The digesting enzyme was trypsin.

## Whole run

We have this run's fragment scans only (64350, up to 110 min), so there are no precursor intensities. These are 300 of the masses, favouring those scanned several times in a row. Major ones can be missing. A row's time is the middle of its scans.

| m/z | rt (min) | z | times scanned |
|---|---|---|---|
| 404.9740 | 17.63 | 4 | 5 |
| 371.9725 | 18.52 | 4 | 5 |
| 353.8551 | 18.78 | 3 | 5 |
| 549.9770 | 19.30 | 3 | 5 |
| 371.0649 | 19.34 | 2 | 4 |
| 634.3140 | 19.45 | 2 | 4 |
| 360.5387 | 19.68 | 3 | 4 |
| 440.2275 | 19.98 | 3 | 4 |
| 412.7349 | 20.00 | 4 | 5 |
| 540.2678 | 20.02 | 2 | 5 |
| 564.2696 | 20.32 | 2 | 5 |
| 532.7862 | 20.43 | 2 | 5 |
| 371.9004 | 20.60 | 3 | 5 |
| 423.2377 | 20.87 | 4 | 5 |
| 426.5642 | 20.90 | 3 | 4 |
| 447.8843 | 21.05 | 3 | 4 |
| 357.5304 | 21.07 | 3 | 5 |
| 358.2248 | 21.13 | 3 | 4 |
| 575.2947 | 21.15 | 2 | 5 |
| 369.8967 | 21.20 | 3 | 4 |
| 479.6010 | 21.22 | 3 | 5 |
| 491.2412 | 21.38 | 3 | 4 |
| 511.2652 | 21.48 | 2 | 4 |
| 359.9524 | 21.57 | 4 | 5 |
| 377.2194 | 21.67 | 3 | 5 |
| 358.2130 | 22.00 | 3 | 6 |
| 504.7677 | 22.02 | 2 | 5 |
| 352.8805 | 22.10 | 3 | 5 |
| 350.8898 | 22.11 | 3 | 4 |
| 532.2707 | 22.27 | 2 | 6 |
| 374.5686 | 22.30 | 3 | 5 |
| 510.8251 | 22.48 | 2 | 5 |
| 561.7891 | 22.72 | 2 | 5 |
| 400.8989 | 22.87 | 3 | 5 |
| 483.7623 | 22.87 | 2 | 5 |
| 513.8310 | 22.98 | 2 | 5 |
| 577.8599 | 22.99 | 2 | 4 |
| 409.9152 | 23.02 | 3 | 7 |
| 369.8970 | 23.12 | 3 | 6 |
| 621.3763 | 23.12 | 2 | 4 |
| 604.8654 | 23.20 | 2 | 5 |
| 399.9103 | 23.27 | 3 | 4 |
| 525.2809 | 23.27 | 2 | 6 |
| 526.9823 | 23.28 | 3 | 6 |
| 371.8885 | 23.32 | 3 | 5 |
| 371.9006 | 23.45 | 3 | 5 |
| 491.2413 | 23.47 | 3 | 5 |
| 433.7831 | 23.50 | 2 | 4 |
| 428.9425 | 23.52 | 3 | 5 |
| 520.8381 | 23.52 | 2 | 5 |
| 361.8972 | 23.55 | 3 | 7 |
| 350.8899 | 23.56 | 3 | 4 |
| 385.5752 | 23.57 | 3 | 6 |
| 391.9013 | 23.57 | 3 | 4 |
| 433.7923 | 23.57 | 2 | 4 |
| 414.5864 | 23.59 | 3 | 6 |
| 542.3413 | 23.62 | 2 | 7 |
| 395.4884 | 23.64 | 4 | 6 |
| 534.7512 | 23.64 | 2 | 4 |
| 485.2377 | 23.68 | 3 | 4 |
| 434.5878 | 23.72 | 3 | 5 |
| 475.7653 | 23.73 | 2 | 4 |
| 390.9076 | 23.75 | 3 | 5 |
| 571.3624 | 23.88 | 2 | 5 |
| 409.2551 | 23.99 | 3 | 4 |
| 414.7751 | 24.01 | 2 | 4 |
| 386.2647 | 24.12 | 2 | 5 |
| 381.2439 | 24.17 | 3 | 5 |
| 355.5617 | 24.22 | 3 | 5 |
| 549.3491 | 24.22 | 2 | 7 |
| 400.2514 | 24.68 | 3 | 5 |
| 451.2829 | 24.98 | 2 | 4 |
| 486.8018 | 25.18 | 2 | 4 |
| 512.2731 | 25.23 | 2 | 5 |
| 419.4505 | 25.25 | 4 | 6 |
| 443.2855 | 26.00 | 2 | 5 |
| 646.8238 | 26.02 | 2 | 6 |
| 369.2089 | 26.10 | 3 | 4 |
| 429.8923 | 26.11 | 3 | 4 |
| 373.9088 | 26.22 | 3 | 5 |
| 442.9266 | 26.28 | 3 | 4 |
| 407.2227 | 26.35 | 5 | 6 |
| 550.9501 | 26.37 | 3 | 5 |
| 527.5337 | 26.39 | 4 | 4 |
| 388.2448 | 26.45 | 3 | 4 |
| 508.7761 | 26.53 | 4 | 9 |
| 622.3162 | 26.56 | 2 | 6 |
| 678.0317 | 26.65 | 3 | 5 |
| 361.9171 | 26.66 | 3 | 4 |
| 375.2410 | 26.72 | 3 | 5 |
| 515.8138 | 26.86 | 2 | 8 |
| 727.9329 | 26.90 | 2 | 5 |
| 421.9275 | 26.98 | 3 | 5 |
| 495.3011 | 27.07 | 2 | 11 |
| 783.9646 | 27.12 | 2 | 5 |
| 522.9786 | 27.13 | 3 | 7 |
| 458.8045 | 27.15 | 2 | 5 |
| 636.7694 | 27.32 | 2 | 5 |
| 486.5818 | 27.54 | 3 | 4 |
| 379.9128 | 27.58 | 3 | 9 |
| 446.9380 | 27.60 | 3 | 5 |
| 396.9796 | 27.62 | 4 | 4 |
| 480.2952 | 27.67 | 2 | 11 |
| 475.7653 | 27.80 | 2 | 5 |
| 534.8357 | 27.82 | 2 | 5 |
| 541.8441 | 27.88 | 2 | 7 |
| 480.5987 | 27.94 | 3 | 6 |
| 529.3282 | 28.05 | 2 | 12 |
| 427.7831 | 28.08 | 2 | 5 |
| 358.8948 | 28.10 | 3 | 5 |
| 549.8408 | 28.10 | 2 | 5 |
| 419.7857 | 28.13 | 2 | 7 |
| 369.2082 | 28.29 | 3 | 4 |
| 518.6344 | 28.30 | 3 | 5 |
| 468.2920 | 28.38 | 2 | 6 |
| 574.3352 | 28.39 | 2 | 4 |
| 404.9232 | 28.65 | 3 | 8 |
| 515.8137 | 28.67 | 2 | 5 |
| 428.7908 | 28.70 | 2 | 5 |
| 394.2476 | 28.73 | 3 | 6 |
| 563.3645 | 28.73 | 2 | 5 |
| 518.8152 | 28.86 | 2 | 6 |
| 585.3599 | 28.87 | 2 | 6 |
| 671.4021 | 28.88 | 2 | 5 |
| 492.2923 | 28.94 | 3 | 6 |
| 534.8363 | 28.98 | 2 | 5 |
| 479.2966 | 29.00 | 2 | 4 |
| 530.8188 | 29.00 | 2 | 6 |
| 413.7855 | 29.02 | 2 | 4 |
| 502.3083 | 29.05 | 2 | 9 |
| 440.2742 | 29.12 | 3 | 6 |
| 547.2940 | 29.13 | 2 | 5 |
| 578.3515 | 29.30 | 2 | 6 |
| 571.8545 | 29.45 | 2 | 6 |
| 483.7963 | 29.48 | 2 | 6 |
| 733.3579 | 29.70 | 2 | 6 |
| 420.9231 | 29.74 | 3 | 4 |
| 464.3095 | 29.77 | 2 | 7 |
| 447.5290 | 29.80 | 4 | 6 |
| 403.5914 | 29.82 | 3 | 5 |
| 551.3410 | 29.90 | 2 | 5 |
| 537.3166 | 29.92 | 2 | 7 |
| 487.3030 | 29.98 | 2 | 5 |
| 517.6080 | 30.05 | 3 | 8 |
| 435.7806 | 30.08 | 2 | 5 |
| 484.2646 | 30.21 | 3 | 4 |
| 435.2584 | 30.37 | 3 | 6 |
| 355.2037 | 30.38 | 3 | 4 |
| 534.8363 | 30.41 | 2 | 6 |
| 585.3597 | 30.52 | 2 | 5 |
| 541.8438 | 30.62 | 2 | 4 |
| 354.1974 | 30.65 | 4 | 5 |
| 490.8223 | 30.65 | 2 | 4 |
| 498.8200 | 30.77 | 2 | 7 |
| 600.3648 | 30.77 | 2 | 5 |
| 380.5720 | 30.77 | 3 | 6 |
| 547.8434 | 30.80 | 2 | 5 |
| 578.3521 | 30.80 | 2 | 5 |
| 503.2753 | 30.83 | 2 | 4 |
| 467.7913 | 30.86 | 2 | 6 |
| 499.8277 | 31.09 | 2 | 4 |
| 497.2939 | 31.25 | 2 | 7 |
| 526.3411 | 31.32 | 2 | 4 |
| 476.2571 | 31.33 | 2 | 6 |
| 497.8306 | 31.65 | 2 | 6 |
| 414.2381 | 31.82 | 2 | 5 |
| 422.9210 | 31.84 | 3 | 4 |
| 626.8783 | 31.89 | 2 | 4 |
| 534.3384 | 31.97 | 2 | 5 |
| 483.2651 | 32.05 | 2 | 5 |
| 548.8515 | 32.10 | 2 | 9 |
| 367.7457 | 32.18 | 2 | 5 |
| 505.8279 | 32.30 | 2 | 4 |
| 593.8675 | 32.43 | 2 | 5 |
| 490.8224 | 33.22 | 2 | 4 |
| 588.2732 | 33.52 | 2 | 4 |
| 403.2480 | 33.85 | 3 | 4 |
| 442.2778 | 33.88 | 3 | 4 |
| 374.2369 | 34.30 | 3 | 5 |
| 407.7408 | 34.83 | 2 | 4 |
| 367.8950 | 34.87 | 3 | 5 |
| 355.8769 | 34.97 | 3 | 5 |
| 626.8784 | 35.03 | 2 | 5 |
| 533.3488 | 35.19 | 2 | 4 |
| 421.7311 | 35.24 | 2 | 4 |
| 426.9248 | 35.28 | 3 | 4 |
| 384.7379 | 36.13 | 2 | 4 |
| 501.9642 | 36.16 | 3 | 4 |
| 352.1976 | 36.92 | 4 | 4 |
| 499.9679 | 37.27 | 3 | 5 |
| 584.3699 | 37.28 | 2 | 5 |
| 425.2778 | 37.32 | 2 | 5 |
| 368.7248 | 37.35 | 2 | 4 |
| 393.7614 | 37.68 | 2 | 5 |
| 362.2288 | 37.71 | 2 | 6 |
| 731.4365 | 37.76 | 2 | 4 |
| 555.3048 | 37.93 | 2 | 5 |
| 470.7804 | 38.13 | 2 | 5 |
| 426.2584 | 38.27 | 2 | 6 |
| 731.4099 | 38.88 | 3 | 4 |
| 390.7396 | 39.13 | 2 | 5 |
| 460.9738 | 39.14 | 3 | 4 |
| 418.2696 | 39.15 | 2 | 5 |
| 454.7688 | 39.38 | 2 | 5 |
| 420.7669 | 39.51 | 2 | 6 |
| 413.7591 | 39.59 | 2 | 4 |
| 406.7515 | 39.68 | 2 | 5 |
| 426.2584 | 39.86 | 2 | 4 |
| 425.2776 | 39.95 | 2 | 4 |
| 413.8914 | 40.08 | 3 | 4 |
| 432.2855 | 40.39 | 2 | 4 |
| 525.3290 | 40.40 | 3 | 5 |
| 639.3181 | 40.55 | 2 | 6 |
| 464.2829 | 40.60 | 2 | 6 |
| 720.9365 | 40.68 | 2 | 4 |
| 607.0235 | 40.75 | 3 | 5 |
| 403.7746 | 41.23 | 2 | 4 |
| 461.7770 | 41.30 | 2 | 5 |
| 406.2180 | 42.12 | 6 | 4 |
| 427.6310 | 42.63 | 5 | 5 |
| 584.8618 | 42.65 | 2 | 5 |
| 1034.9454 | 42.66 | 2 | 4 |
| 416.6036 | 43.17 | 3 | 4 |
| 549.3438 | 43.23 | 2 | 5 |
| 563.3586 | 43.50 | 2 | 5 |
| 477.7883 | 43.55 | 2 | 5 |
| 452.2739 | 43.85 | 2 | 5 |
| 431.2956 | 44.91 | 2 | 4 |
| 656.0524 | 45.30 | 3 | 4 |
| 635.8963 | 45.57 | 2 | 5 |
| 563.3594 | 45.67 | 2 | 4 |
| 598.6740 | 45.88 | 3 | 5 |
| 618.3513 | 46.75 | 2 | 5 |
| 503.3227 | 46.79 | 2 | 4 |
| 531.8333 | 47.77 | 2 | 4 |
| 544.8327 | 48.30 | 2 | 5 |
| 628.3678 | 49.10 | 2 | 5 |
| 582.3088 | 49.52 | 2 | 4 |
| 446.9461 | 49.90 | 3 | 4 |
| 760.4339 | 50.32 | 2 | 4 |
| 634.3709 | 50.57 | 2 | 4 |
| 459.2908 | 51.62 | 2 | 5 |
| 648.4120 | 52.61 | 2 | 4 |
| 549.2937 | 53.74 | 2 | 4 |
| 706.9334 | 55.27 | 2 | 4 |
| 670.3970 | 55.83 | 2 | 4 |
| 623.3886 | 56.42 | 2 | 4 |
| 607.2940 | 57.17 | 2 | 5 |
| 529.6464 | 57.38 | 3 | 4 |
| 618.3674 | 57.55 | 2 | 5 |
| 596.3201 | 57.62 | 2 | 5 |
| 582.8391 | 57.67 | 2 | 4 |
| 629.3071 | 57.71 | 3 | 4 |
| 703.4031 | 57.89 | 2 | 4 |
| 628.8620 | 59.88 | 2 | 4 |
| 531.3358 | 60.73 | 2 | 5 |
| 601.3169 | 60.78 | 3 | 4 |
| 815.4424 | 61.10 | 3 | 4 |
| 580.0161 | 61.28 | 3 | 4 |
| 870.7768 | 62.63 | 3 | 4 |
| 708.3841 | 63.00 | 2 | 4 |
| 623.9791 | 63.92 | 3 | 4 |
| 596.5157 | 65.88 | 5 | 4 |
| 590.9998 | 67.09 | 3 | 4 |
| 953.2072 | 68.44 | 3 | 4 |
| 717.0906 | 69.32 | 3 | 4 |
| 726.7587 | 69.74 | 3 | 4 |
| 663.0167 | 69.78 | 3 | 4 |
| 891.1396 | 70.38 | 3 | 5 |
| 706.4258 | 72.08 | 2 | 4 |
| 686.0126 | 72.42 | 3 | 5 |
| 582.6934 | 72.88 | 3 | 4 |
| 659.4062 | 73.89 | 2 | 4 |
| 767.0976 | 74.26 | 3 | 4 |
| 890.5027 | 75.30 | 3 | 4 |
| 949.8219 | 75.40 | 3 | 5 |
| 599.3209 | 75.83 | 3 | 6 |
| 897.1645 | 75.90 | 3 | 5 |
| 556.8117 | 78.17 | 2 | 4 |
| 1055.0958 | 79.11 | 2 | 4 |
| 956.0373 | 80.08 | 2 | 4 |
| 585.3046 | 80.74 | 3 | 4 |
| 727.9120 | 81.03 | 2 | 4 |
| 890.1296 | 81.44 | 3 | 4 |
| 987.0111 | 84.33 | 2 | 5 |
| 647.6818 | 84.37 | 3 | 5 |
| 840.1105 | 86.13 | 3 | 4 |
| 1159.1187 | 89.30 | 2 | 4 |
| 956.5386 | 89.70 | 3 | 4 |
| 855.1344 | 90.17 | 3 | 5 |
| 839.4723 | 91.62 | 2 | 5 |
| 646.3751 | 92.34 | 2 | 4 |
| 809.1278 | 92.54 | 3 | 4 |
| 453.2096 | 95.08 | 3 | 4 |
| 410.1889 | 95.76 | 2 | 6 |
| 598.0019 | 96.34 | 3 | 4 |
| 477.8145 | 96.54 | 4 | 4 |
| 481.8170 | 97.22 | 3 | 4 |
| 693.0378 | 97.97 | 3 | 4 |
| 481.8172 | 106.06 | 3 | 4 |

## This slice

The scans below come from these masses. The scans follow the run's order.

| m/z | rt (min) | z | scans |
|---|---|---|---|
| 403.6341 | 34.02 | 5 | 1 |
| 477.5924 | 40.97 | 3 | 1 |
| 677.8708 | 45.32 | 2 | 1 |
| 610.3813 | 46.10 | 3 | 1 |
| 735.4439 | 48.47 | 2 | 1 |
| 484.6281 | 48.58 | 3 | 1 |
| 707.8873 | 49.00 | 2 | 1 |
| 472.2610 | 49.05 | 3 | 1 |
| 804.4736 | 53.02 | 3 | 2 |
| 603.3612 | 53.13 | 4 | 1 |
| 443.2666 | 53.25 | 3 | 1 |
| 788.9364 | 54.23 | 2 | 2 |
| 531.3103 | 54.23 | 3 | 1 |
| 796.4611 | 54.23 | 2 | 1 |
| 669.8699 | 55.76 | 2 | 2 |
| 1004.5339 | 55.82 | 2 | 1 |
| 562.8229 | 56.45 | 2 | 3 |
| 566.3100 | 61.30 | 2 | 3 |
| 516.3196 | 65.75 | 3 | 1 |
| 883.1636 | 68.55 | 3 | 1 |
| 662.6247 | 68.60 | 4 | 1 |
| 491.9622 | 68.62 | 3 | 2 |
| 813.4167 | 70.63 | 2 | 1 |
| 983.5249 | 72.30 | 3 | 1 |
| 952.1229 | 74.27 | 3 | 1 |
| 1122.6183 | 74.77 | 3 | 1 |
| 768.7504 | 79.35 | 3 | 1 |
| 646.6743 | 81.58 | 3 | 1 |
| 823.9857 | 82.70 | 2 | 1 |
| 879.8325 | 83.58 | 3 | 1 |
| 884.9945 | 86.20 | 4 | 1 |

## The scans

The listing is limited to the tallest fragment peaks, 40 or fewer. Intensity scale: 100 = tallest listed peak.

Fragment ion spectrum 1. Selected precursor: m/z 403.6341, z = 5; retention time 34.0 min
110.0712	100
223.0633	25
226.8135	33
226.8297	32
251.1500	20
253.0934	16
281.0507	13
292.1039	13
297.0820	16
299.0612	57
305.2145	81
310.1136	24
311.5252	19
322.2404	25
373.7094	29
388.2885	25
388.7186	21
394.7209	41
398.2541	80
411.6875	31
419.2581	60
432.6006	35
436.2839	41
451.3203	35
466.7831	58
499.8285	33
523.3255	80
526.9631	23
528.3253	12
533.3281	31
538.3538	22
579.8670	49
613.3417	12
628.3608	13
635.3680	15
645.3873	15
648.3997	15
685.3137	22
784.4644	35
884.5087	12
Peptide matches:
* (+304.21)-NQGDHLLHSTRK(+304.21) (99%)
Assignments:
451.3203 y1
398.2541 y4^2+
466.7831 y5^2+
311.5252 y5^3+
523.3255 y6^2+
579.8670 y7^2+
648.3997 y8^2+
432.6006 y8^3+
419.2581 b1
251.1500 internal HL
253.0934 internal DH
310.1136 internal GDH
110.0712 immonium H
305.2145 cleaved tag

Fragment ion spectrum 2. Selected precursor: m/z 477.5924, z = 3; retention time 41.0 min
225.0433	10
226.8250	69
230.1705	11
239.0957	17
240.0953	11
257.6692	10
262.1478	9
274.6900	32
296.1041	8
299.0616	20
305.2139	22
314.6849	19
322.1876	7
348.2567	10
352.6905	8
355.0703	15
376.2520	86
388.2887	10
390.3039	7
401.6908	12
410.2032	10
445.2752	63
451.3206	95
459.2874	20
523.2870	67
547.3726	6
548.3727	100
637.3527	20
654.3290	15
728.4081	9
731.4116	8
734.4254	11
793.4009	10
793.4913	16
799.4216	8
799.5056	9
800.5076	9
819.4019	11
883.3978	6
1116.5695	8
Peptide matches:
* (+304.21)-AM(+15.99)MNDPK(+304.21) (99%)
Assignments:
451.3206 y1
548.3727 y2
274.6900 y2^2+
376.2520 b1
523.2870 b2
654.3290 b3
883.3978 b5
459.2874 b2-CH4SO
819.4019 b5-CH4SO
348.2567 a1
305.2139 cleaved tag

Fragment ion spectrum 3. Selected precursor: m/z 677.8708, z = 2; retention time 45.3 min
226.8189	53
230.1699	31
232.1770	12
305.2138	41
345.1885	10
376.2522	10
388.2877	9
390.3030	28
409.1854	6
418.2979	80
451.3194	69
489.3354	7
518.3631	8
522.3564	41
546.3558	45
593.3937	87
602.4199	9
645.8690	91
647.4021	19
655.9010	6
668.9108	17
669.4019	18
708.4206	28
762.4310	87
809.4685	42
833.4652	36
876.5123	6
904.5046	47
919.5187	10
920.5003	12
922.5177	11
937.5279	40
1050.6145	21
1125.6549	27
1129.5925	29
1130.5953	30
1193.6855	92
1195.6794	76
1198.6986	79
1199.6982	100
Peptide matches:
* (+304.21)-ALITQDM(+15.99)SR (90%)
Assignments:
409.1854 y3
376.2522 b1
489.3354 b2
602.4199 b3
345.1885 y3-CH4SO
645.8690 parent-CH4SO^2+
305.2138 cleaved tag
Probably mixed in: (+304.21)-LQTDAAK(+304.21), charge 2, m/z 677.91; its peaks: y1 451.3194, y2 522.3564, b2 546.3558, y3 593.3937, b3 647.4021, y4 708.4206, b4 762.4310, y5 809.4685, b5 833.4652, b6 904.5046, y6 937.5279

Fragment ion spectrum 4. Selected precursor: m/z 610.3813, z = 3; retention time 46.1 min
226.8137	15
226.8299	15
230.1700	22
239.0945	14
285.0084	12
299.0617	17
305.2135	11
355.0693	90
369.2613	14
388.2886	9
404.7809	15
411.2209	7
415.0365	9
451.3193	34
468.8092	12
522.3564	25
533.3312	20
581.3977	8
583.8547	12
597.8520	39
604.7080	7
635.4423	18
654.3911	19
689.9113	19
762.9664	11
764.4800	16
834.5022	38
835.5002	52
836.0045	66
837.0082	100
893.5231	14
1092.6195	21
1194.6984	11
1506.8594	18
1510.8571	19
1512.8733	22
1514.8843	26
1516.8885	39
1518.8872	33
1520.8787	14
Peptide matches:
* (+304.21)-K(+304.21)AQEELAK(+304.21) (99%)
Assignments:
451.3193 y1
522.3564 y2
635.4423 y3
764.4800 y4
893.5231 y5
1092.6195 y7
369.2613 b1^2+
404.7809 b2^2+
468.8092 b3^2+
533.3312 b4^2+
1194.6984 b5
597.8520 b5^2+
654.3911 b6^2+
689.9113 b7^2+
604.7080 parent-NH3^3+
305.2135 cleaved tag

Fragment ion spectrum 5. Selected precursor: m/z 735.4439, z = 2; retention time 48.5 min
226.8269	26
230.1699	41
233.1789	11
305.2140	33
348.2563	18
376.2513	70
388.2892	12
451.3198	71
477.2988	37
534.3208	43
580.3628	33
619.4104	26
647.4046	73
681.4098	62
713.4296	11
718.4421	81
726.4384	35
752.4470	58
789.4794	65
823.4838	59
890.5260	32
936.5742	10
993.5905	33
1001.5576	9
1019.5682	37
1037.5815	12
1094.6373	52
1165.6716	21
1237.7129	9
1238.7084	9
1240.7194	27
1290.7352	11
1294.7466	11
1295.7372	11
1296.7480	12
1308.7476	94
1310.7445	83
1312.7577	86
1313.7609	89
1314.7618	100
Peptide matches:
* (+304.21)-ATGLAATEK(+304.21) (99%)
Assignments:
451.3198 y1
580.3628 y2
681.4098 y3
752.4470 y4
823.4838 y5
936.5742 y6
993.5905 y7
1094.6373 y8
376.2513 b1
477.2988 b2
534.3208 b3
647.4046 b4
718.4421 b5
789.4794 b6
890.5260 b7
1019.5682 b8
1001.5576 b8-H2O
348.2563 a1
619.4104 a4
726.4384 parent-H2O^2+
305.2140 cleaved tag

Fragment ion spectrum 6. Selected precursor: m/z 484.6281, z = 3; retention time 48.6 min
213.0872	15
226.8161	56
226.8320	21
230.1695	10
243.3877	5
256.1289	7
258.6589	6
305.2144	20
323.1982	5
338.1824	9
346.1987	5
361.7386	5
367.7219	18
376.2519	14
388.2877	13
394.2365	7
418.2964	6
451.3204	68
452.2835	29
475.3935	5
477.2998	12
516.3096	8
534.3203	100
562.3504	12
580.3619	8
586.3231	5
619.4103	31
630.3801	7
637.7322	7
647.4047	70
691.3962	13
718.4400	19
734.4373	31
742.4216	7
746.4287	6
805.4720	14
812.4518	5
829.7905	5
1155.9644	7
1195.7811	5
Compared with scan 5, this peptide measures about 18.01 Da lighter. Recurring here: that scan's b1, b2, b3, b4, b5, y1 and y2. Moved by the same mass: scan 5's y4 to 734.4373, y5 to 805.4720.
Peptide matches:
* (+304.21)-ATGLAAT(-18.01)EK(+304.21) (85%)
* other (15%)
Assignments:
451.3204 y1
580.3619 y2
734.4373 y4
367.7219 y4^2+
805.4720 y5
376.2519 b1
477.2998 b2
534.3203 b3
647.4047 b4
718.4400 b5
562.3504 y2-H2O
323.1982 y3-H2O^2+
394.2365 y5-H2O^2+
516.3096 b3-H2O
619.4103 a4
213.0872 internal T(-18.01)E
305.2144 cleaved tag

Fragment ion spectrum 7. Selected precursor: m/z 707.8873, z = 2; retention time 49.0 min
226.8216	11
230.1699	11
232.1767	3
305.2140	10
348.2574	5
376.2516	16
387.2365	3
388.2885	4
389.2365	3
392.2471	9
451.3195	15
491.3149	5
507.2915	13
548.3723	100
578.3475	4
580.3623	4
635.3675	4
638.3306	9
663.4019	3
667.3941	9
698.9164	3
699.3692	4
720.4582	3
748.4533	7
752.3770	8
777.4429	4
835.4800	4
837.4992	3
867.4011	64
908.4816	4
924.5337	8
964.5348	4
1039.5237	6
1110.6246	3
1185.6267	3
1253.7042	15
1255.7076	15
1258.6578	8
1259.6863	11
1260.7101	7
Relative to scan 2, this peptide measures about 16.00 Da lighter. Recurring here: scan 2's b1, y1 and y2. Shifted by that mass: that scan's b2 to 507.2915, b3 to 638.3306, b5 to 867.4011.
Peptide matches:
* (+304.21)-AMMNDPK(+304.21) (99%)
Assignments:
451.3195 y1
548.3723 y2
663.4019 y3
777.4429 y4
908.4816 y5
1039.5237 y6
376.2516 b1
507.2915 b2
638.3306 b3
752.3770 b4
867.4011 b5
348.2574 a1
699.3692 parent-NH3^2+
305.2140 cleaved tag
Probably mixed in: (+304.21)-SVSGLSEK(+304.21), charge 2, m/z 707.92; its peaks: b2 491.3149, b3 578.3475, y2 580.3623, b4 635.3675, y3 667.3941, b5 748.4533, b6 835.4800, y5 837.4992, y6 924.5337

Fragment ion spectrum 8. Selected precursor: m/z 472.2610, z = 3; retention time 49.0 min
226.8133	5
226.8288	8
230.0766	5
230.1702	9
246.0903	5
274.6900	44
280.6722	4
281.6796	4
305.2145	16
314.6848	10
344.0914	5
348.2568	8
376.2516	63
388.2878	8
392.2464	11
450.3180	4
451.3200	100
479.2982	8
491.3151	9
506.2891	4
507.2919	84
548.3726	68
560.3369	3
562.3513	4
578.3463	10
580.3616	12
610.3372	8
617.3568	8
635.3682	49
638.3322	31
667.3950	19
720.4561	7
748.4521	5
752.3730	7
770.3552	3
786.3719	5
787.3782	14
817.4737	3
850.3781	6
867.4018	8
Same neutral mass as scan 7, in a different charge state and at about the same time. Recurring here: scan 7's b1, b2, b3, b4, b5, y1 and y2.
Peptide matches:
* (+304.21)-AMMNDPK(+304.21) (99%)
Assignments:
451.3200 y1
548.3726 y2
274.6900 y2^2+
376.2516 b1
507.2919 b2
638.3322 b3
752.3730 b4
867.4018 b5
850.3781 b5-NH3
348.2568 a1
479.2982 a2
610.3372 a3
230.0766 internal ND
246.0903 internal MN
305.2145 cleaved tag

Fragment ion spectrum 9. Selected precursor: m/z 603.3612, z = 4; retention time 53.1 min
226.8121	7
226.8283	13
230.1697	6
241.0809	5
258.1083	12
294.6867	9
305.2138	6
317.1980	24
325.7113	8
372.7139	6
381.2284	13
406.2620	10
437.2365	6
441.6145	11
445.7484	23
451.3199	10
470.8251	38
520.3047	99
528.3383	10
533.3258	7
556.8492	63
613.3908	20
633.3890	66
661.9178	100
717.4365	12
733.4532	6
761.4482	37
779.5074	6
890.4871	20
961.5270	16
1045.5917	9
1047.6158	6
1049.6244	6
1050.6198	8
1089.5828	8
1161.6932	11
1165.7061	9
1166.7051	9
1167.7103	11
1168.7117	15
Peptide matches:
* (+304.21)-TNLQEAQPLGNGK(+304.21)K(+304.21) (99%)
Assignments:
451.3199 y1
470.8251 y3^2+
406.2620 b1
520.3047 b2
633.3890 b3
761.4482 b4
890.4871 b5
961.5270 b6
1089.5828 b7
733.4532 a4
305.2138 cleaved tag

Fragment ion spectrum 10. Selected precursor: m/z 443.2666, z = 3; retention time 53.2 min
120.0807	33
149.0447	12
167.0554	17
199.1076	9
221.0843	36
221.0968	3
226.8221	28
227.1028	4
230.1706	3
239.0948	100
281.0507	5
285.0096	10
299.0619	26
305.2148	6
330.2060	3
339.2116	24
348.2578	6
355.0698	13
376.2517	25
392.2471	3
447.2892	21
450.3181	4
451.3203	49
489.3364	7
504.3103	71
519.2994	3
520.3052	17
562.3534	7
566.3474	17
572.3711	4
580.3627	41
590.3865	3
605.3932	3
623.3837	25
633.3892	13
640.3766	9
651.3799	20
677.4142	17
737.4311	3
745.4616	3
Peptide matches:
* (+304.21)-AAGFPEK(+304.21) (99%)
Assignments:
451.3203 y1
580.3627 y2
677.4142 y3
339.2116 y3^2+
376.2517 b1
447.2892 b2
504.3103 b3
651.3799 b4
562.3534 y2-H2O
330.2060 y3-H2O^2+
348.2578 a1
623.3837 a4
199.1076 internal PE-CO
227.1028 internal PE
120.0807 immonium F
305.2148 cleaved tag

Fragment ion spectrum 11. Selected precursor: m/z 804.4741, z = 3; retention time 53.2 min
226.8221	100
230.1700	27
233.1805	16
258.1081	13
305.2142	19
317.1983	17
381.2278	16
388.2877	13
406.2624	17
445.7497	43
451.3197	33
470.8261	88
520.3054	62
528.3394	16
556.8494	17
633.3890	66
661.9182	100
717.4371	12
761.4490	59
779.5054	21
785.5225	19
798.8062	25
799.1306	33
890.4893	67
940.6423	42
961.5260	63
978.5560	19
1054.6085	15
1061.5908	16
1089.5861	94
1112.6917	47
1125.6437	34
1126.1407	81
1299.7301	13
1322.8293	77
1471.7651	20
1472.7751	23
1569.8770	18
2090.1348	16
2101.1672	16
Compared with scan 9, the neutral mass is about 0.98 Da heavier. The peaks in common include that scan's b2, b3, b4, b5, b6, b7, y1 and y3^2+.
Peptide matches:
* (+304.21)-TNLQEAQPLGN(+0.98)GK(+304.21)K(+304.21) (99%)
Assignments:
451.3197 y1
940.6423 y3
470.8261 y3^2+
528.3394 y4^2+
1112.6917 y5
556.8494 y5^2+
1322.8293 y7
661.9182 y7^2+
406.2624 b1
520.3054 b2
633.3890 b3
761.4490 b4
890.4893 b5
961.5260 b6
1089.5861 b7
1299.7301 b9
1471.7651 b11
717.4371 y8-NH3^2+
1061.5908 a7
798.8062 parent-NH3^3+
258.1081 internal QE
305.2142 cleaved tag
1472.7751 b11 iso1

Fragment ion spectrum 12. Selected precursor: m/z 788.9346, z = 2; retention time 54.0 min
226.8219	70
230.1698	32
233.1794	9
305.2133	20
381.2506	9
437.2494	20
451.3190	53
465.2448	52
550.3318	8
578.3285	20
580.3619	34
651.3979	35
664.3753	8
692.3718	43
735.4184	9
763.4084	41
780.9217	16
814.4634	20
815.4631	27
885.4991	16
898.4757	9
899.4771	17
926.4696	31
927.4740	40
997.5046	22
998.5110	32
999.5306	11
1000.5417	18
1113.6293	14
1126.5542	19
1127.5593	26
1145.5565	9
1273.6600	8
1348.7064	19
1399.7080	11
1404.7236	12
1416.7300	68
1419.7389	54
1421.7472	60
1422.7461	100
Peptide matches:
* (+304.21)-C(+57.02)LNAYAEK(+304.21) (99%)
Assignments:
451.3190 y1
580.3619 y2
651.3979 y3
814.4634 y4
885.4991 y5
465.2448 b1
578.3285 b2
692.3718 b3
763.4084 b4
926.4696 b5
997.5046 b6
1126.5542 b7
437.2494 a1
550.3318 a2
664.3753 a3
735.4184 a4
898.4757 a5
305.2133 cleaved tag
1127.5593 b7 iso1

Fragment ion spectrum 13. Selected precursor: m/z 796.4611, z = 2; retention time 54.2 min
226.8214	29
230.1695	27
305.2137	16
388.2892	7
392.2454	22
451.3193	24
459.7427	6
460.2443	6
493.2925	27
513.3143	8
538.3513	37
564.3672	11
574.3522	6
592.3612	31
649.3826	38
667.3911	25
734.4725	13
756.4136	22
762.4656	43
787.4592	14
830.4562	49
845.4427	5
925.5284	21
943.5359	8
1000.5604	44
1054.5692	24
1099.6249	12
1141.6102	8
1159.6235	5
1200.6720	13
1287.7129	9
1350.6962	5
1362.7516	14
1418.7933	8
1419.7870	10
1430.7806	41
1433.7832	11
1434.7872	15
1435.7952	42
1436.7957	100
Peptide matches:
* (+304.21)-STVGIYESK(+304.21) (99%)
Assignments:
451.3193 y1
538.3513 y2
667.3911 y3
830.4562 y4
943.5359 y5
1000.5604 y6
1099.6249 y7
1200.6720 y8
392.2454 b1
493.2925 b2
592.3612 b3
649.3826 b4
762.4656 b5
925.5284 b6
1054.5692 b7
1141.6102 b8
574.3522 b3-H2O
564.3672 a3
734.4725 a5
787.4592 parent-H2O^2+
305.2137 cleaved tag

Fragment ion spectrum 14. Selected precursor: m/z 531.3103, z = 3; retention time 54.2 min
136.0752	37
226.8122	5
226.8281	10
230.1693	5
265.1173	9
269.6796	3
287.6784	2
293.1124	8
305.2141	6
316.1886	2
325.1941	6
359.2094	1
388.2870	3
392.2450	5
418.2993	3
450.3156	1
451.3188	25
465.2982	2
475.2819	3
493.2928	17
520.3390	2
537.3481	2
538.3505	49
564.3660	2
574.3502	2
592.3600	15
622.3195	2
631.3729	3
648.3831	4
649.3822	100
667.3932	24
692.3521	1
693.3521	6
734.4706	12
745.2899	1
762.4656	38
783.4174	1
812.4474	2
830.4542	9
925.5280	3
Same neutral mass as scan 13, in a different charge state and at about the same time. Recurring here: that scan's b3, b4, b5, b6, y1, y2, y3 and y4.
Peptide matches:
* (+304.21)-STVGIYESK(+304.21) (99%)
Assignments:
451.3188 y1
538.3505 y2
269.6796 y2^2+
667.3932 y3
830.4542 y4
392.2450 b1
493.2928 b2
592.3600 b3
649.3822 b4
762.4656 b5
925.5280 b6
520.3390 y2-H2O
325.1941 y3-H2O^2+
812.4474 y4-H2O
475.2819 b2-H2O
574.3502 b3-H2O
631.3729 b4-H2O
465.2982 a2
564.3660 a3
734.4706 a5
265.1173 internal YE-CO
293.1124 internal YE
136.0752 immonium Y
305.2141 cleaved tag

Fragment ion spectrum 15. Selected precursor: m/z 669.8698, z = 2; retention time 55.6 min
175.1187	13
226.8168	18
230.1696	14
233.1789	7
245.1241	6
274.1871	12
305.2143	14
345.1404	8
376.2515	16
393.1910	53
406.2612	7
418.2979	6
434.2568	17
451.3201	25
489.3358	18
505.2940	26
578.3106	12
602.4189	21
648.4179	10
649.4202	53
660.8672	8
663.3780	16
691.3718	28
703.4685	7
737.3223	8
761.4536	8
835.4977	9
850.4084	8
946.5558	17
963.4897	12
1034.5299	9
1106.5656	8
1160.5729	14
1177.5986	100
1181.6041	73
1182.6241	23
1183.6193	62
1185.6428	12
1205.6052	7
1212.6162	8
Against scan 3, the neutral mass is about 16.00 Da lighter. Recurring here: scan 3's b1, b2 and b3. Moved by the same mass: scan 3's y3 to 393.1910.
Peptide matches:
* (+304.21)-ALITQDMSR (99%)
Assignments:
175.1187 y1
393.1910 y3
737.3223 y6
850.4084 y7
963.4897 y8
376.2515 b1
489.3358 b2
602.4189 b3
703.4685 b4
946.5558 b6
245.1241 y2-NH3
660.8672 parent-H2O^2+
345.1404 internal TQD
305.2143 cleaved tag

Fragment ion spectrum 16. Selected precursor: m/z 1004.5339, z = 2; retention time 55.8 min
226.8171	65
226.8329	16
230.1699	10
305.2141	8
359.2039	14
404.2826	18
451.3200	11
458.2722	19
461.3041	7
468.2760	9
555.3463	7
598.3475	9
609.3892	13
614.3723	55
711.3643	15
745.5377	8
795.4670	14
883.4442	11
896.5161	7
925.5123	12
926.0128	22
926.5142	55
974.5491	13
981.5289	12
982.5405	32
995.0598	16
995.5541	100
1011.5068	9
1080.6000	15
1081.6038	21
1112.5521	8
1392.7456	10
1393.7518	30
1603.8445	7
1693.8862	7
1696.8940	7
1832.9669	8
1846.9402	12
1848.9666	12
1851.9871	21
Peptide matches:
* (+304.21)-YENTAQTTWGTK(+304.21) (99%)
Assignments:
451.3200 y1
609.3892 y3
795.4670 y4
896.5161 y5
468.2760 b1
711.3643 b3
883.4442 b5
1011.5068 b6
1112.5521 b7
1393.7518 y10-H2O
305.2141 cleaved tag
Probably mixed in: (+304.21)-VGGATYQVPVDVRPSR, charge 2, m/z 1003.06; its peaks: y3 359.2039, b2 461.3041, y5 614.3723, b7 981.5289, b8 1080.6000

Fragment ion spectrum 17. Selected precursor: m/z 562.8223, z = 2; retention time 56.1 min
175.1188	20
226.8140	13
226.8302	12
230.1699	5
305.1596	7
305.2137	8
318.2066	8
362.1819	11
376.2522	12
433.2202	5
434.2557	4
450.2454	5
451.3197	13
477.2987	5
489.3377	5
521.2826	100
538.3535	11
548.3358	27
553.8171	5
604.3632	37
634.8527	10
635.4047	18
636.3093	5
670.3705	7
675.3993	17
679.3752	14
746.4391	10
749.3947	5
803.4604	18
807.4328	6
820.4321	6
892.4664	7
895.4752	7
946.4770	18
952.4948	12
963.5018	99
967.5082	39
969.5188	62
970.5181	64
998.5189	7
Peptide matches:
* (+304.21)-ALN(+0.98)AAGFR (99%)
Assignments:
175.1188 y1
450.2454 y4
521.2826 y5
636.3093 y6
749.3947 y7
376.2522 b1
489.3377 b2
604.3632 b3
675.3993 b4
746.4391 b5
803.4604 b6
305.1596 y2-NH3
362.1819 y3-NH3
433.2202 y4-NH3
553.8171 parent-H2O^2+
305.2137 cleaved tag

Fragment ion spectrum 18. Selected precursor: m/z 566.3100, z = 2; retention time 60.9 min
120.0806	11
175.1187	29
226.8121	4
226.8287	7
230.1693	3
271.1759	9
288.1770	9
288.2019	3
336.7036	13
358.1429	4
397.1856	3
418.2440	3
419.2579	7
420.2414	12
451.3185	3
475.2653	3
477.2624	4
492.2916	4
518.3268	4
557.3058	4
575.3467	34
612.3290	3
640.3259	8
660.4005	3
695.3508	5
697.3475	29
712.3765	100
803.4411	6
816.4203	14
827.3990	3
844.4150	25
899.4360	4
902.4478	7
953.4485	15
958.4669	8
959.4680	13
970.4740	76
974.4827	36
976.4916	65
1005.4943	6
Peptide matches:
* (+304.21)-DGYGFLR (99%)
Assignments:
175.1187 y1
288.2019 y2
492.2916 y4
712.3765 y6
420.2414 b1
477.2624 b2
640.3259 b3
697.3475 b4
844.4150 b5
271.1759 y2-NH3
418.2440 y3-NH3
475.2653 y4-NH3
695.3508 y6-NH3
612.3290 a3
816.4203 a5
557.3058 parent-H2O^2+
120.0806 immonium F

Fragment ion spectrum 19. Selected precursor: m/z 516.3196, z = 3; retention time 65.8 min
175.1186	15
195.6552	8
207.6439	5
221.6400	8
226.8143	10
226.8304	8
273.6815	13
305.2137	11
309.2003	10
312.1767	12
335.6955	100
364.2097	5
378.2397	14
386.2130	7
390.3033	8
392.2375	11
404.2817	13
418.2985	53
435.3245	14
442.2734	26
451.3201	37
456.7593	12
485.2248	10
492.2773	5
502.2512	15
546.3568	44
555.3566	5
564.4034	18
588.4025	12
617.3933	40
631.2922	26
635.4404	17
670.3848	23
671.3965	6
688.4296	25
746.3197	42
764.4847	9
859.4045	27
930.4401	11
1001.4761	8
Peptide matches:
* (+304.21)-HLDIEALK(+304.21) (99%)
Assignments:
451.3201 y1
564.4034 y2
635.4404 y3
764.4847 y4
442.2734 b1
221.6400 b1^2+
555.3566 b2
670.3848 b3
335.6955 b3^2+
392.2375 b4^2+
456.7593 b5^2+
492.2773 b6^2+
305.2137 cleaved tag

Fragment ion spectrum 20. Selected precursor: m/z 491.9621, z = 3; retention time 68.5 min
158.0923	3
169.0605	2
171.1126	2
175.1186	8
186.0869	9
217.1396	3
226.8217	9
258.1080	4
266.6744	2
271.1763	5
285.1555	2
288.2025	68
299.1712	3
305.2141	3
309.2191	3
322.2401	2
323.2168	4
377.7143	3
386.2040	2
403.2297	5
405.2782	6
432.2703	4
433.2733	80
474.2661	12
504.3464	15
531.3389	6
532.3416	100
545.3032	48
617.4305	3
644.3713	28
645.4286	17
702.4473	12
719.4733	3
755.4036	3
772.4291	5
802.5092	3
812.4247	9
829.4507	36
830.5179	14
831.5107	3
Peptide matches:
* (+304.21)-QVIGQVAADLR (99%)
Assignments:
175.1186 y1
288.2025 y2
403.2297 y3
474.2661 y4
545.3032 y5
644.3713 y6
772.4291 y7
829.4507 y8
433.2733 b1
532.3416 b2
645.4286 b3
702.4473 b4
158.0923 y1-NH3
271.1763 y2-NH3
386.2040 y3-NH3
755.4036 y7-NH3
377.7143 y7-H2O^2+
812.4247 y8-NH3
405.2782 a1
504.3464 a2
617.4305 a3
171.1126 internal IG
186.0869 internal GQ
258.1080 internal AAD
285.1555 internal GQV
299.1712 internal IGQ
305.2141 cleaved tag

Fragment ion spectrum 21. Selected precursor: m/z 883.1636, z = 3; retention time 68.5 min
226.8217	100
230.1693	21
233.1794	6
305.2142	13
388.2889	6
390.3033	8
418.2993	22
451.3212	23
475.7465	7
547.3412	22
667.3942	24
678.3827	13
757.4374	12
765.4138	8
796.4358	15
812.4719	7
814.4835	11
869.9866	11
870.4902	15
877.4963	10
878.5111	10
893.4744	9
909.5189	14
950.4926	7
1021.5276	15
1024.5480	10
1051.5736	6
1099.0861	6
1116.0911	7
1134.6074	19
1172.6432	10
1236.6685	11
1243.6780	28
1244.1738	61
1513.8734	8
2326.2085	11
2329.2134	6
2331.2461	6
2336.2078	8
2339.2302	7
Peptide matches:
* (+304.21)-LEMSQGAIGK(+304.21)DLESEK(+304.21) (99%)
Assignments:
451.3212 y1
667.3942 y3
796.4358 y4
909.5189 y5
1024.5480 y6
1513.8734 y8
757.4374 y8^2+
418.2993 b1
547.3412 b2
678.3827 b3
765.4138 b4
893.4744 b5
950.4926 b6
1021.5276 b7
1134.6074 b8
812.4719 b10^2+
869.9866 b11^2+
1099.0861 b15^2+
390.3033 a1
877.4963 parent-NH3^3+
305.2142 cleaved tag
870.4902 b11^2+ iso1

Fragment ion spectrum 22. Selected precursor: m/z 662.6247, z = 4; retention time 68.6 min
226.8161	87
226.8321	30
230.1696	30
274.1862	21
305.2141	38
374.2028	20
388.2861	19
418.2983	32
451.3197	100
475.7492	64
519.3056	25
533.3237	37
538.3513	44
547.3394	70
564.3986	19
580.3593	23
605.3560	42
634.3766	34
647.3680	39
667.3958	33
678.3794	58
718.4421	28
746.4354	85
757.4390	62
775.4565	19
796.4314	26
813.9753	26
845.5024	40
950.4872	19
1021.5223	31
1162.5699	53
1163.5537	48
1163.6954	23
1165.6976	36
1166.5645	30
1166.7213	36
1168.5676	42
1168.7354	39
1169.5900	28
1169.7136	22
Same neutral mass as scan 21, in a different charge state and at about the same time. The peaks in common include scan 21's b2, b3, b6, b7, y1, y3, y4 and y8^2+.
Peptide matches:
* (+304.21)-LEMSQGAIGK(+304.21)DLESEK(+304.21) (99%)
Assignments:
451.3197 y1
580.3593 y2
667.3958 y3
796.4314 y4
757.4390 y8^2+
813.9753 y9^2+
418.2983 b1
547.3394 b2
678.3794 b3
950.4872 b6
1021.5223 b7
605.3560 internal GK(+304.21)D
718.4421 internal IGK(+304.21)D
305.2141 cleaved tag

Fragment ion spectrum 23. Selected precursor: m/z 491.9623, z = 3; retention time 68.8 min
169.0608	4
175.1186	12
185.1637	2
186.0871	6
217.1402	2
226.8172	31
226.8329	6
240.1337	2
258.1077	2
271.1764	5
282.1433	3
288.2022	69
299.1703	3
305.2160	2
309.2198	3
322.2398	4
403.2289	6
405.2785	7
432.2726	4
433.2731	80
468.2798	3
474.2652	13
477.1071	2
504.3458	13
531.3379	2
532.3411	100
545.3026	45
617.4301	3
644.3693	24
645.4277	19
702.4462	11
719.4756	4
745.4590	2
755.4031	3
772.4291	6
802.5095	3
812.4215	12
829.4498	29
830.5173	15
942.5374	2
The same precursor as scan 20 and at about the same time. Shared peaks include that scan's y1, y2, y3, y4, y5, y6, y7 and y8.
Peptide matches:
* (+304.21)-QVIGQVAADLR (99%)
Assignments:
175.1186 y1
288.2022 y2
403.2289 y3
474.2652 y4
545.3026 y5
644.3693 y6
772.4291 y7
829.4498 y8
942.5374 y9
433.2731 b1
532.3411 b2
645.4277 b3
702.4462 b4
271.1764 y2-NH3
755.4031 y7-NH3
812.4215 y8-NH3
405.2785 a1
504.3458 a2
617.4301 a3
186.0871 internal GQ
258.1077 internal AAD
299.1703 internal IGQ
305.2160 cleaved tag

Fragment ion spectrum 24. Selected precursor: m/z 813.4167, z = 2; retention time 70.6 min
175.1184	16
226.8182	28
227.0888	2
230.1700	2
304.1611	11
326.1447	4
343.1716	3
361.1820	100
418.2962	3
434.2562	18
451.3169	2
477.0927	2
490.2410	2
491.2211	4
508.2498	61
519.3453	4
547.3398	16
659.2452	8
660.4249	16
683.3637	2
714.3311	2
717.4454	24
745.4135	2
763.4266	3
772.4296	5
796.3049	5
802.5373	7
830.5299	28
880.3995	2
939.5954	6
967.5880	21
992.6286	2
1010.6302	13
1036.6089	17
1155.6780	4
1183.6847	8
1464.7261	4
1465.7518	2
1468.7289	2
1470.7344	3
Peptide matches:
* (+304.21)-EILGIHC(+47.98)FGER (90%)
Assignments:
175.1184 y1
304.1611 y2
361.1820 y3
508.2498 y4
659.2452 y5
796.3049 y6
434.2562 b1
547.3398 b2
660.4249 b3
717.4454 b4
830.5299 b5
967.5880 b6
343.1716 y3-H2O
490.2410 y4-H2O
491.2211 y4-NH3
519.3453 a2
802.5373 a5
939.5954 a6

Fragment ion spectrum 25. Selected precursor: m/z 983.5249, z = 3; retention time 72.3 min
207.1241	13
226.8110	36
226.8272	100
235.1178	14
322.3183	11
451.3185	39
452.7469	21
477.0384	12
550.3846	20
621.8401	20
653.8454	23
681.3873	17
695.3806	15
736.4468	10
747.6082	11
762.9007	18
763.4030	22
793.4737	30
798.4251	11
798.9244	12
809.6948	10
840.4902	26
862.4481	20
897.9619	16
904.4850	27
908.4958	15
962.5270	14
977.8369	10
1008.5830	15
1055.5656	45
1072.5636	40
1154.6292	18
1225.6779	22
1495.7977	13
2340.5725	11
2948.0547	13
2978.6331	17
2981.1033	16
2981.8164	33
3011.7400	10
Peptide matches:
* (+304.21)-PM(+15.99)INQPAPHFAAQAVFDGGEVK(+304.21) (99%)
Assignments:
451.3185 y1
550.3846 y2
736.4468 y4
793.4737 y5
908.4958 y6
1055.5656 y7
1154.6292 y8
1225.6779 y9
1495.7977 y12
904.4850 b5
1072.5636 b7
653.8454 b9^2+
762.9007 b11^2+
798.4251 b12^2+
862.4481 b13^2+
897.9619 b14^2+
840.4902 b5-CH4SO
977.8369 parent-NH3^3+
207.1241 internal PH-CO
235.1178 internal PH
763.4030 b11^2+ iso1
798.9244 b12^2+ iso1

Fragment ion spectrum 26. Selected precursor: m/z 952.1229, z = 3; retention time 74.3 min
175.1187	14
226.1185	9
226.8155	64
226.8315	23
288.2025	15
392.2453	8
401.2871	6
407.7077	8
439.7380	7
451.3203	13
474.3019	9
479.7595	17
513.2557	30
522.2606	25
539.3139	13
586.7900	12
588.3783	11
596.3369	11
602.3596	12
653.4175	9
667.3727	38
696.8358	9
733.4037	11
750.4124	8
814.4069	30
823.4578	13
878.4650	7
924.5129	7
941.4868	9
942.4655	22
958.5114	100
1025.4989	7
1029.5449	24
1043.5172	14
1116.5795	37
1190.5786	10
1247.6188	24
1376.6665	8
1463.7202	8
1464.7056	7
Peptide matches:
* (+304.21)-SFGAM(+15.99)QTFNSSEMSAPQMQSVLR (99%)
Assignments:
175.1187 y1
288.2025 y2
474.3019 y4
602.3596 y5
733.4037 y6
958.5114 y8
479.7595 y8^2+
1029.5449 y9
1116.5795 y10
1247.6188 y11
1376.6665 y12
392.2453 b1
539.3139 b2
596.3369 b3
667.3727 b4
814.4069 b5
942.4655 b6
1043.5172 b7
1190.5786 b8
941.4868 y8-NH3
750.4124 b5-CH4SO
878.4650 b6-CH4SO
1025.4989 b7-H2O
226.1185 internal PQ

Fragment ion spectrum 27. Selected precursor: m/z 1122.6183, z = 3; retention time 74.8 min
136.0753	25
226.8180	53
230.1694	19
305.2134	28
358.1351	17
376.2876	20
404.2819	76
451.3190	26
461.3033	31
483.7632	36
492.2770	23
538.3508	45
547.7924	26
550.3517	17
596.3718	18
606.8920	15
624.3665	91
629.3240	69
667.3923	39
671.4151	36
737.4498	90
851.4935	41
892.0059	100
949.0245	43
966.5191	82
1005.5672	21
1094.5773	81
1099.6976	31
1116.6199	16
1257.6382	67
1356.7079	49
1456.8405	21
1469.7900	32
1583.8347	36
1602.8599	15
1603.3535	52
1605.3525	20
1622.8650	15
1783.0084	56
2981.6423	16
Peptide matches:
* (+304.21)-VGYINDQYVLNPTQDELK(+304.21)ESK(+304.21) (99%)
Assignments:
451.3190 y1
538.3508 y2
667.3923 y3
1099.6976 y4
550.3517 y4^2+
606.8920 y5^2+
671.4151 y6^2+
1456.8405 y7
1783.0084 y10
892.0059 y10^2+
949.0245 y11^2+
1005.5672 y12^2+
404.2819 b1
461.3033 b2
624.3665 b3
737.4498 b4
851.4935 b5
966.5191 b6
1094.5773 b7
1257.6382 b8
1356.7079 b9
1469.7900 b10
1583.8347 b11
376.2876 a1
596.3718 a3
1116.6199 parent-H2O^3+
358.1351 internal NDQ
136.0753 immonium Y
305.2134 cleaved tag

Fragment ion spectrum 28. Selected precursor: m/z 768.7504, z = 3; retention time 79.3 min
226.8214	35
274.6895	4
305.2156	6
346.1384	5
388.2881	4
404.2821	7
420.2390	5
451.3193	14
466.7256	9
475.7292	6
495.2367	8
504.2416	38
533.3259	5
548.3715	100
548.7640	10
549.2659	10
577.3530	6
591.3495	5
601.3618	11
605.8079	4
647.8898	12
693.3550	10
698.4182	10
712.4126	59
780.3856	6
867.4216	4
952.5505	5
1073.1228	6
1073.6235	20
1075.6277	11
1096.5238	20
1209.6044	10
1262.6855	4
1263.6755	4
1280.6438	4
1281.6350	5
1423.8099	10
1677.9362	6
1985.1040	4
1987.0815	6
Peptide matches:
* (+304.21)-DIC(+57.02)SSTGALAFDTIPK(+304.21) (99%)
Assignments:
451.3193 y1
548.3715 y2
274.6895 y2^2+
420.2390 b1
533.3259 b2
693.3550 b3
780.3856 b4
867.4216 b5
1096.5238 b8
1209.6044 b9
1280.6438 b10
305.2156 cleaved tag

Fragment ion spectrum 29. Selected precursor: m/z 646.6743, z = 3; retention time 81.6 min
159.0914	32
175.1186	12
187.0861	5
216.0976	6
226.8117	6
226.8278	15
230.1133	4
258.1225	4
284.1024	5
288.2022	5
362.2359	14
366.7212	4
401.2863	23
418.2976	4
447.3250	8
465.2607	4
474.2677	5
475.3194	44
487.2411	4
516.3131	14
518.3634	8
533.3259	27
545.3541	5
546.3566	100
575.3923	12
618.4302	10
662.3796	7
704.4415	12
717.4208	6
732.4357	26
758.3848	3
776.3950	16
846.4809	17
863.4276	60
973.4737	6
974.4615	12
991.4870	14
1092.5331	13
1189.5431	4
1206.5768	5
Peptide matches:
* (+304.21)-GIAWNTQSEMDLLR (99%)
Assignments:
175.1186 y1
288.2022 y2
401.2863 y3
516.3131 y4
776.3950 y6
863.4276 y7
991.4870 y8
1092.5331 y9
1206.5768 y10
362.2359 b1
475.3194 b2
546.3566 b3
732.4357 b4
846.4809 b5
758.3848 y6-H2O
973.4737 y8-H2O
974.4615 y8-NH3
487.2411 y8-H2O^2+
1189.5431 y10-NH3
447.3250 a2
518.3634 a3
704.4415 a4
216.0976 internal NT
230.1133 internal TQ
258.1225 internal AW
159.0914 immonium W

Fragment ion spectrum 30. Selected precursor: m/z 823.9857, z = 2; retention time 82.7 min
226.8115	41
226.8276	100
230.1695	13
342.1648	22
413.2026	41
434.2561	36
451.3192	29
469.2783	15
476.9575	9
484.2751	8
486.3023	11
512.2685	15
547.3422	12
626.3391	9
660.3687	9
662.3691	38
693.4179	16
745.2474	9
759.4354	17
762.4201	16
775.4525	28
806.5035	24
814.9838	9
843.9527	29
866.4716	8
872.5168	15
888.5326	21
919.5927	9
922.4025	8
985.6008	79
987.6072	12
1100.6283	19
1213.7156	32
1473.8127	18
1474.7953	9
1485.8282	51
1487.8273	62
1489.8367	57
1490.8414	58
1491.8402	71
Peptide matches:
* (+304.21)-EIDLIVSSPLTR (70%)
* (+304.21)-ELDLIVSSPLTR (30%)
Mass alone cannot separate the I and L versions.
Assignments, taking the likeliest candidate:
486.3023 y4
660.3687 y6
759.4354 y7
872.5168 y8
985.6008 y9
1100.6283 y10
1213.7156 y11
434.2561 b1
547.3422 b2
662.3691 b3
775.4525 b4
888.5326 b5
987.6072 b6
469.2783 y4-NH3
814.9838 parent-H2O^2+

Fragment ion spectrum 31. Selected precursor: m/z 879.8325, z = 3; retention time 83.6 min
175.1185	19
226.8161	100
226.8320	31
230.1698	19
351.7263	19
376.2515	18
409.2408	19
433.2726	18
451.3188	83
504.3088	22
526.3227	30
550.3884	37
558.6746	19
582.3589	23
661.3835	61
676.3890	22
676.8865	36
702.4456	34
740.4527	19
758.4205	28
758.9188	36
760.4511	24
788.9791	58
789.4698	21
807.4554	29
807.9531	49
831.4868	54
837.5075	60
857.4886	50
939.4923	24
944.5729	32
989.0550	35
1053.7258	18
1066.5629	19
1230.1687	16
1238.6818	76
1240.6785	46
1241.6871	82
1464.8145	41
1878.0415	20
Peptide matches:
* (+304.21)-GALDVGATAINEEMK(+304.21)LAAVR (90%)
Assignments:
175.1185 y1
1464.8145 y10
1878.0415 y15
989.0550 y16^2+
433.2726 b2
661.3835 b4
760.4511 b5

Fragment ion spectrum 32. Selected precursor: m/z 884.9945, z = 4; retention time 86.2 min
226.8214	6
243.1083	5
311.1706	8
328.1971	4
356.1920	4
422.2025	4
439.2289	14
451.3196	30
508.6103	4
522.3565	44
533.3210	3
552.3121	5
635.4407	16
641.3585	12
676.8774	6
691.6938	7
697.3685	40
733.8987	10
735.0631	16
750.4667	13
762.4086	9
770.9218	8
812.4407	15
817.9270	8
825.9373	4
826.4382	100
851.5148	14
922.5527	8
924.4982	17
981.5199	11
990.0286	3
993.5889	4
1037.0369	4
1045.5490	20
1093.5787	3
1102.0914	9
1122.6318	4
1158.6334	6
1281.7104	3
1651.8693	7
Peptide matches:
* (+304.21)-RLVTYQTDANGQPVNQILVEAATDIAK(+304.21) (99%)
Assignments:
451.3196 y1
522.3565 y2
635.4407 y3
750.4667 y4
851.5148 y5
922.5527 y6
993.5889 y7
1122.6318 y8
533.3210 b6^2+
1281.7104 b8
641.3585 b8^2+
676.8774 b9^2+
733.8987 b10^2+
762.4086 b11^2+
1651.8693 b12
826.4382 b12^2+
924.4982 b14^2+
981.5199 b15^2+
1045.5490 b16^2+
1102.0914 b17^2+
1158.6334 b18^2+
817.9270 b12-NH3^2+
1037.0369 b16-NH3^2+
1093.5787 b17-NH3^2+
243.1083 internal NQ
311.1706 internal PVN
356.1920 internal NQI
439.2289 internal QPVN
552.3121 internal PVNQI

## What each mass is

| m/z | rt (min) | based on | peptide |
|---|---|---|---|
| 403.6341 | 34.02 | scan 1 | (+304.21)-NQGDHLLHSTRK(+304.21) |
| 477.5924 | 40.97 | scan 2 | (+304.21)-AM(+15.99)MNDPK(+304.21) |
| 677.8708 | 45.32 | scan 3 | (+304.21)-ALITQDM(+15.99)SR |
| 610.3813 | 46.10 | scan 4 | (+304.21)-K(+304.21)AQEELAK(+304.21) |
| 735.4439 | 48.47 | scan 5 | (+304.21)-ATGLAATEK(+304.21) |
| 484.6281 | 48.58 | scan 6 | (+304.21)-ATGLAAT(-18.01)EK(+304.21) |
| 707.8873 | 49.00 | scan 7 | (+304.21)-AMMNDPK(+304.21) |
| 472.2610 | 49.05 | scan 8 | (+304.21)-AMMNDPK(+304.21) |
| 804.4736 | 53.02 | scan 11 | (+304.21)-TNLQEAQPLGN(+0.98)GK(+304.21)K(+304.21) |
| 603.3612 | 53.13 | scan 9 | (+304.21)-TNLQEAQPLGNGK(+304.21)K(+304.21) |
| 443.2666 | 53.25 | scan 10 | (+304.21)-AAGFPEK(+304.21) |
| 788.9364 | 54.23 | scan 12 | (+304.21)-C(+57.02)LNAYAEK(+304.21) |
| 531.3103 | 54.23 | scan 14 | (+304.21)-STVGIYESK(+304.21) |
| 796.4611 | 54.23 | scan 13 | (+304.21)-STVGIYESK(+304.21) |
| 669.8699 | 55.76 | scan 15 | (+304.21)-ALITQDMSR |
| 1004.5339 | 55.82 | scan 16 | (+304.21)-YENTAQTTWGTK(+304.21) |
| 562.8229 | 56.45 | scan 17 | (+304.21)-ALN(+0.98)AAGFR |
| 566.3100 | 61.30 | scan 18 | (+304.21)-DGYGFLR |
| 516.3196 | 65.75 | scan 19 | (+304.21)-HLDIEALK(+304.21) |
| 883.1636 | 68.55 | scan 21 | (+304.21)-LEMSQGAIGK(+304.21)DLESEK(+304.21) |
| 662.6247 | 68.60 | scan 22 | (+304.21)-LEMSQGAIGK(+304.21)DLESEK(+304.21) |
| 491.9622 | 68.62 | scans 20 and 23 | (+304.21)-QVIGQVAADLR |
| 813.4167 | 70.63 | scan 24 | (+304.21)-EILGIHC(+47.98)FGER |
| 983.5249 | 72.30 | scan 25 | (+304.21)-PM(+15.99)INQPAPHFAAQAVFDGGEVK(+304.21) |
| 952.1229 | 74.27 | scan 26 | (+304.21)-SFGAM(+15.99)QTFNSSEMSAPQMQSVLR |
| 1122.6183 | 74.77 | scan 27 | (+304.21)-VGYINDQYVLNPTQDELK(+304.21)ESK(+304.21) |
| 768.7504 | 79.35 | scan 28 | (+304.21)-DIC(+57.02)SSTGALAFDTIPK(+304.21) |
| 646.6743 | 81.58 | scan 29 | (+304.21)-GIAWNTQSEMDLLR |
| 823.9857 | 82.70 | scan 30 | (+304.21)-EIDLIVSSPLTR (I or L uncertain) |
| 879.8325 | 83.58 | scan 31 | (+304.21)-GALDVGATAINEEMK(+304.21)LAAVR |
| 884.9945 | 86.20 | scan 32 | (+304.21)-RLVTYQTDANGQPVNQILVEAATDIAK(+304.21) |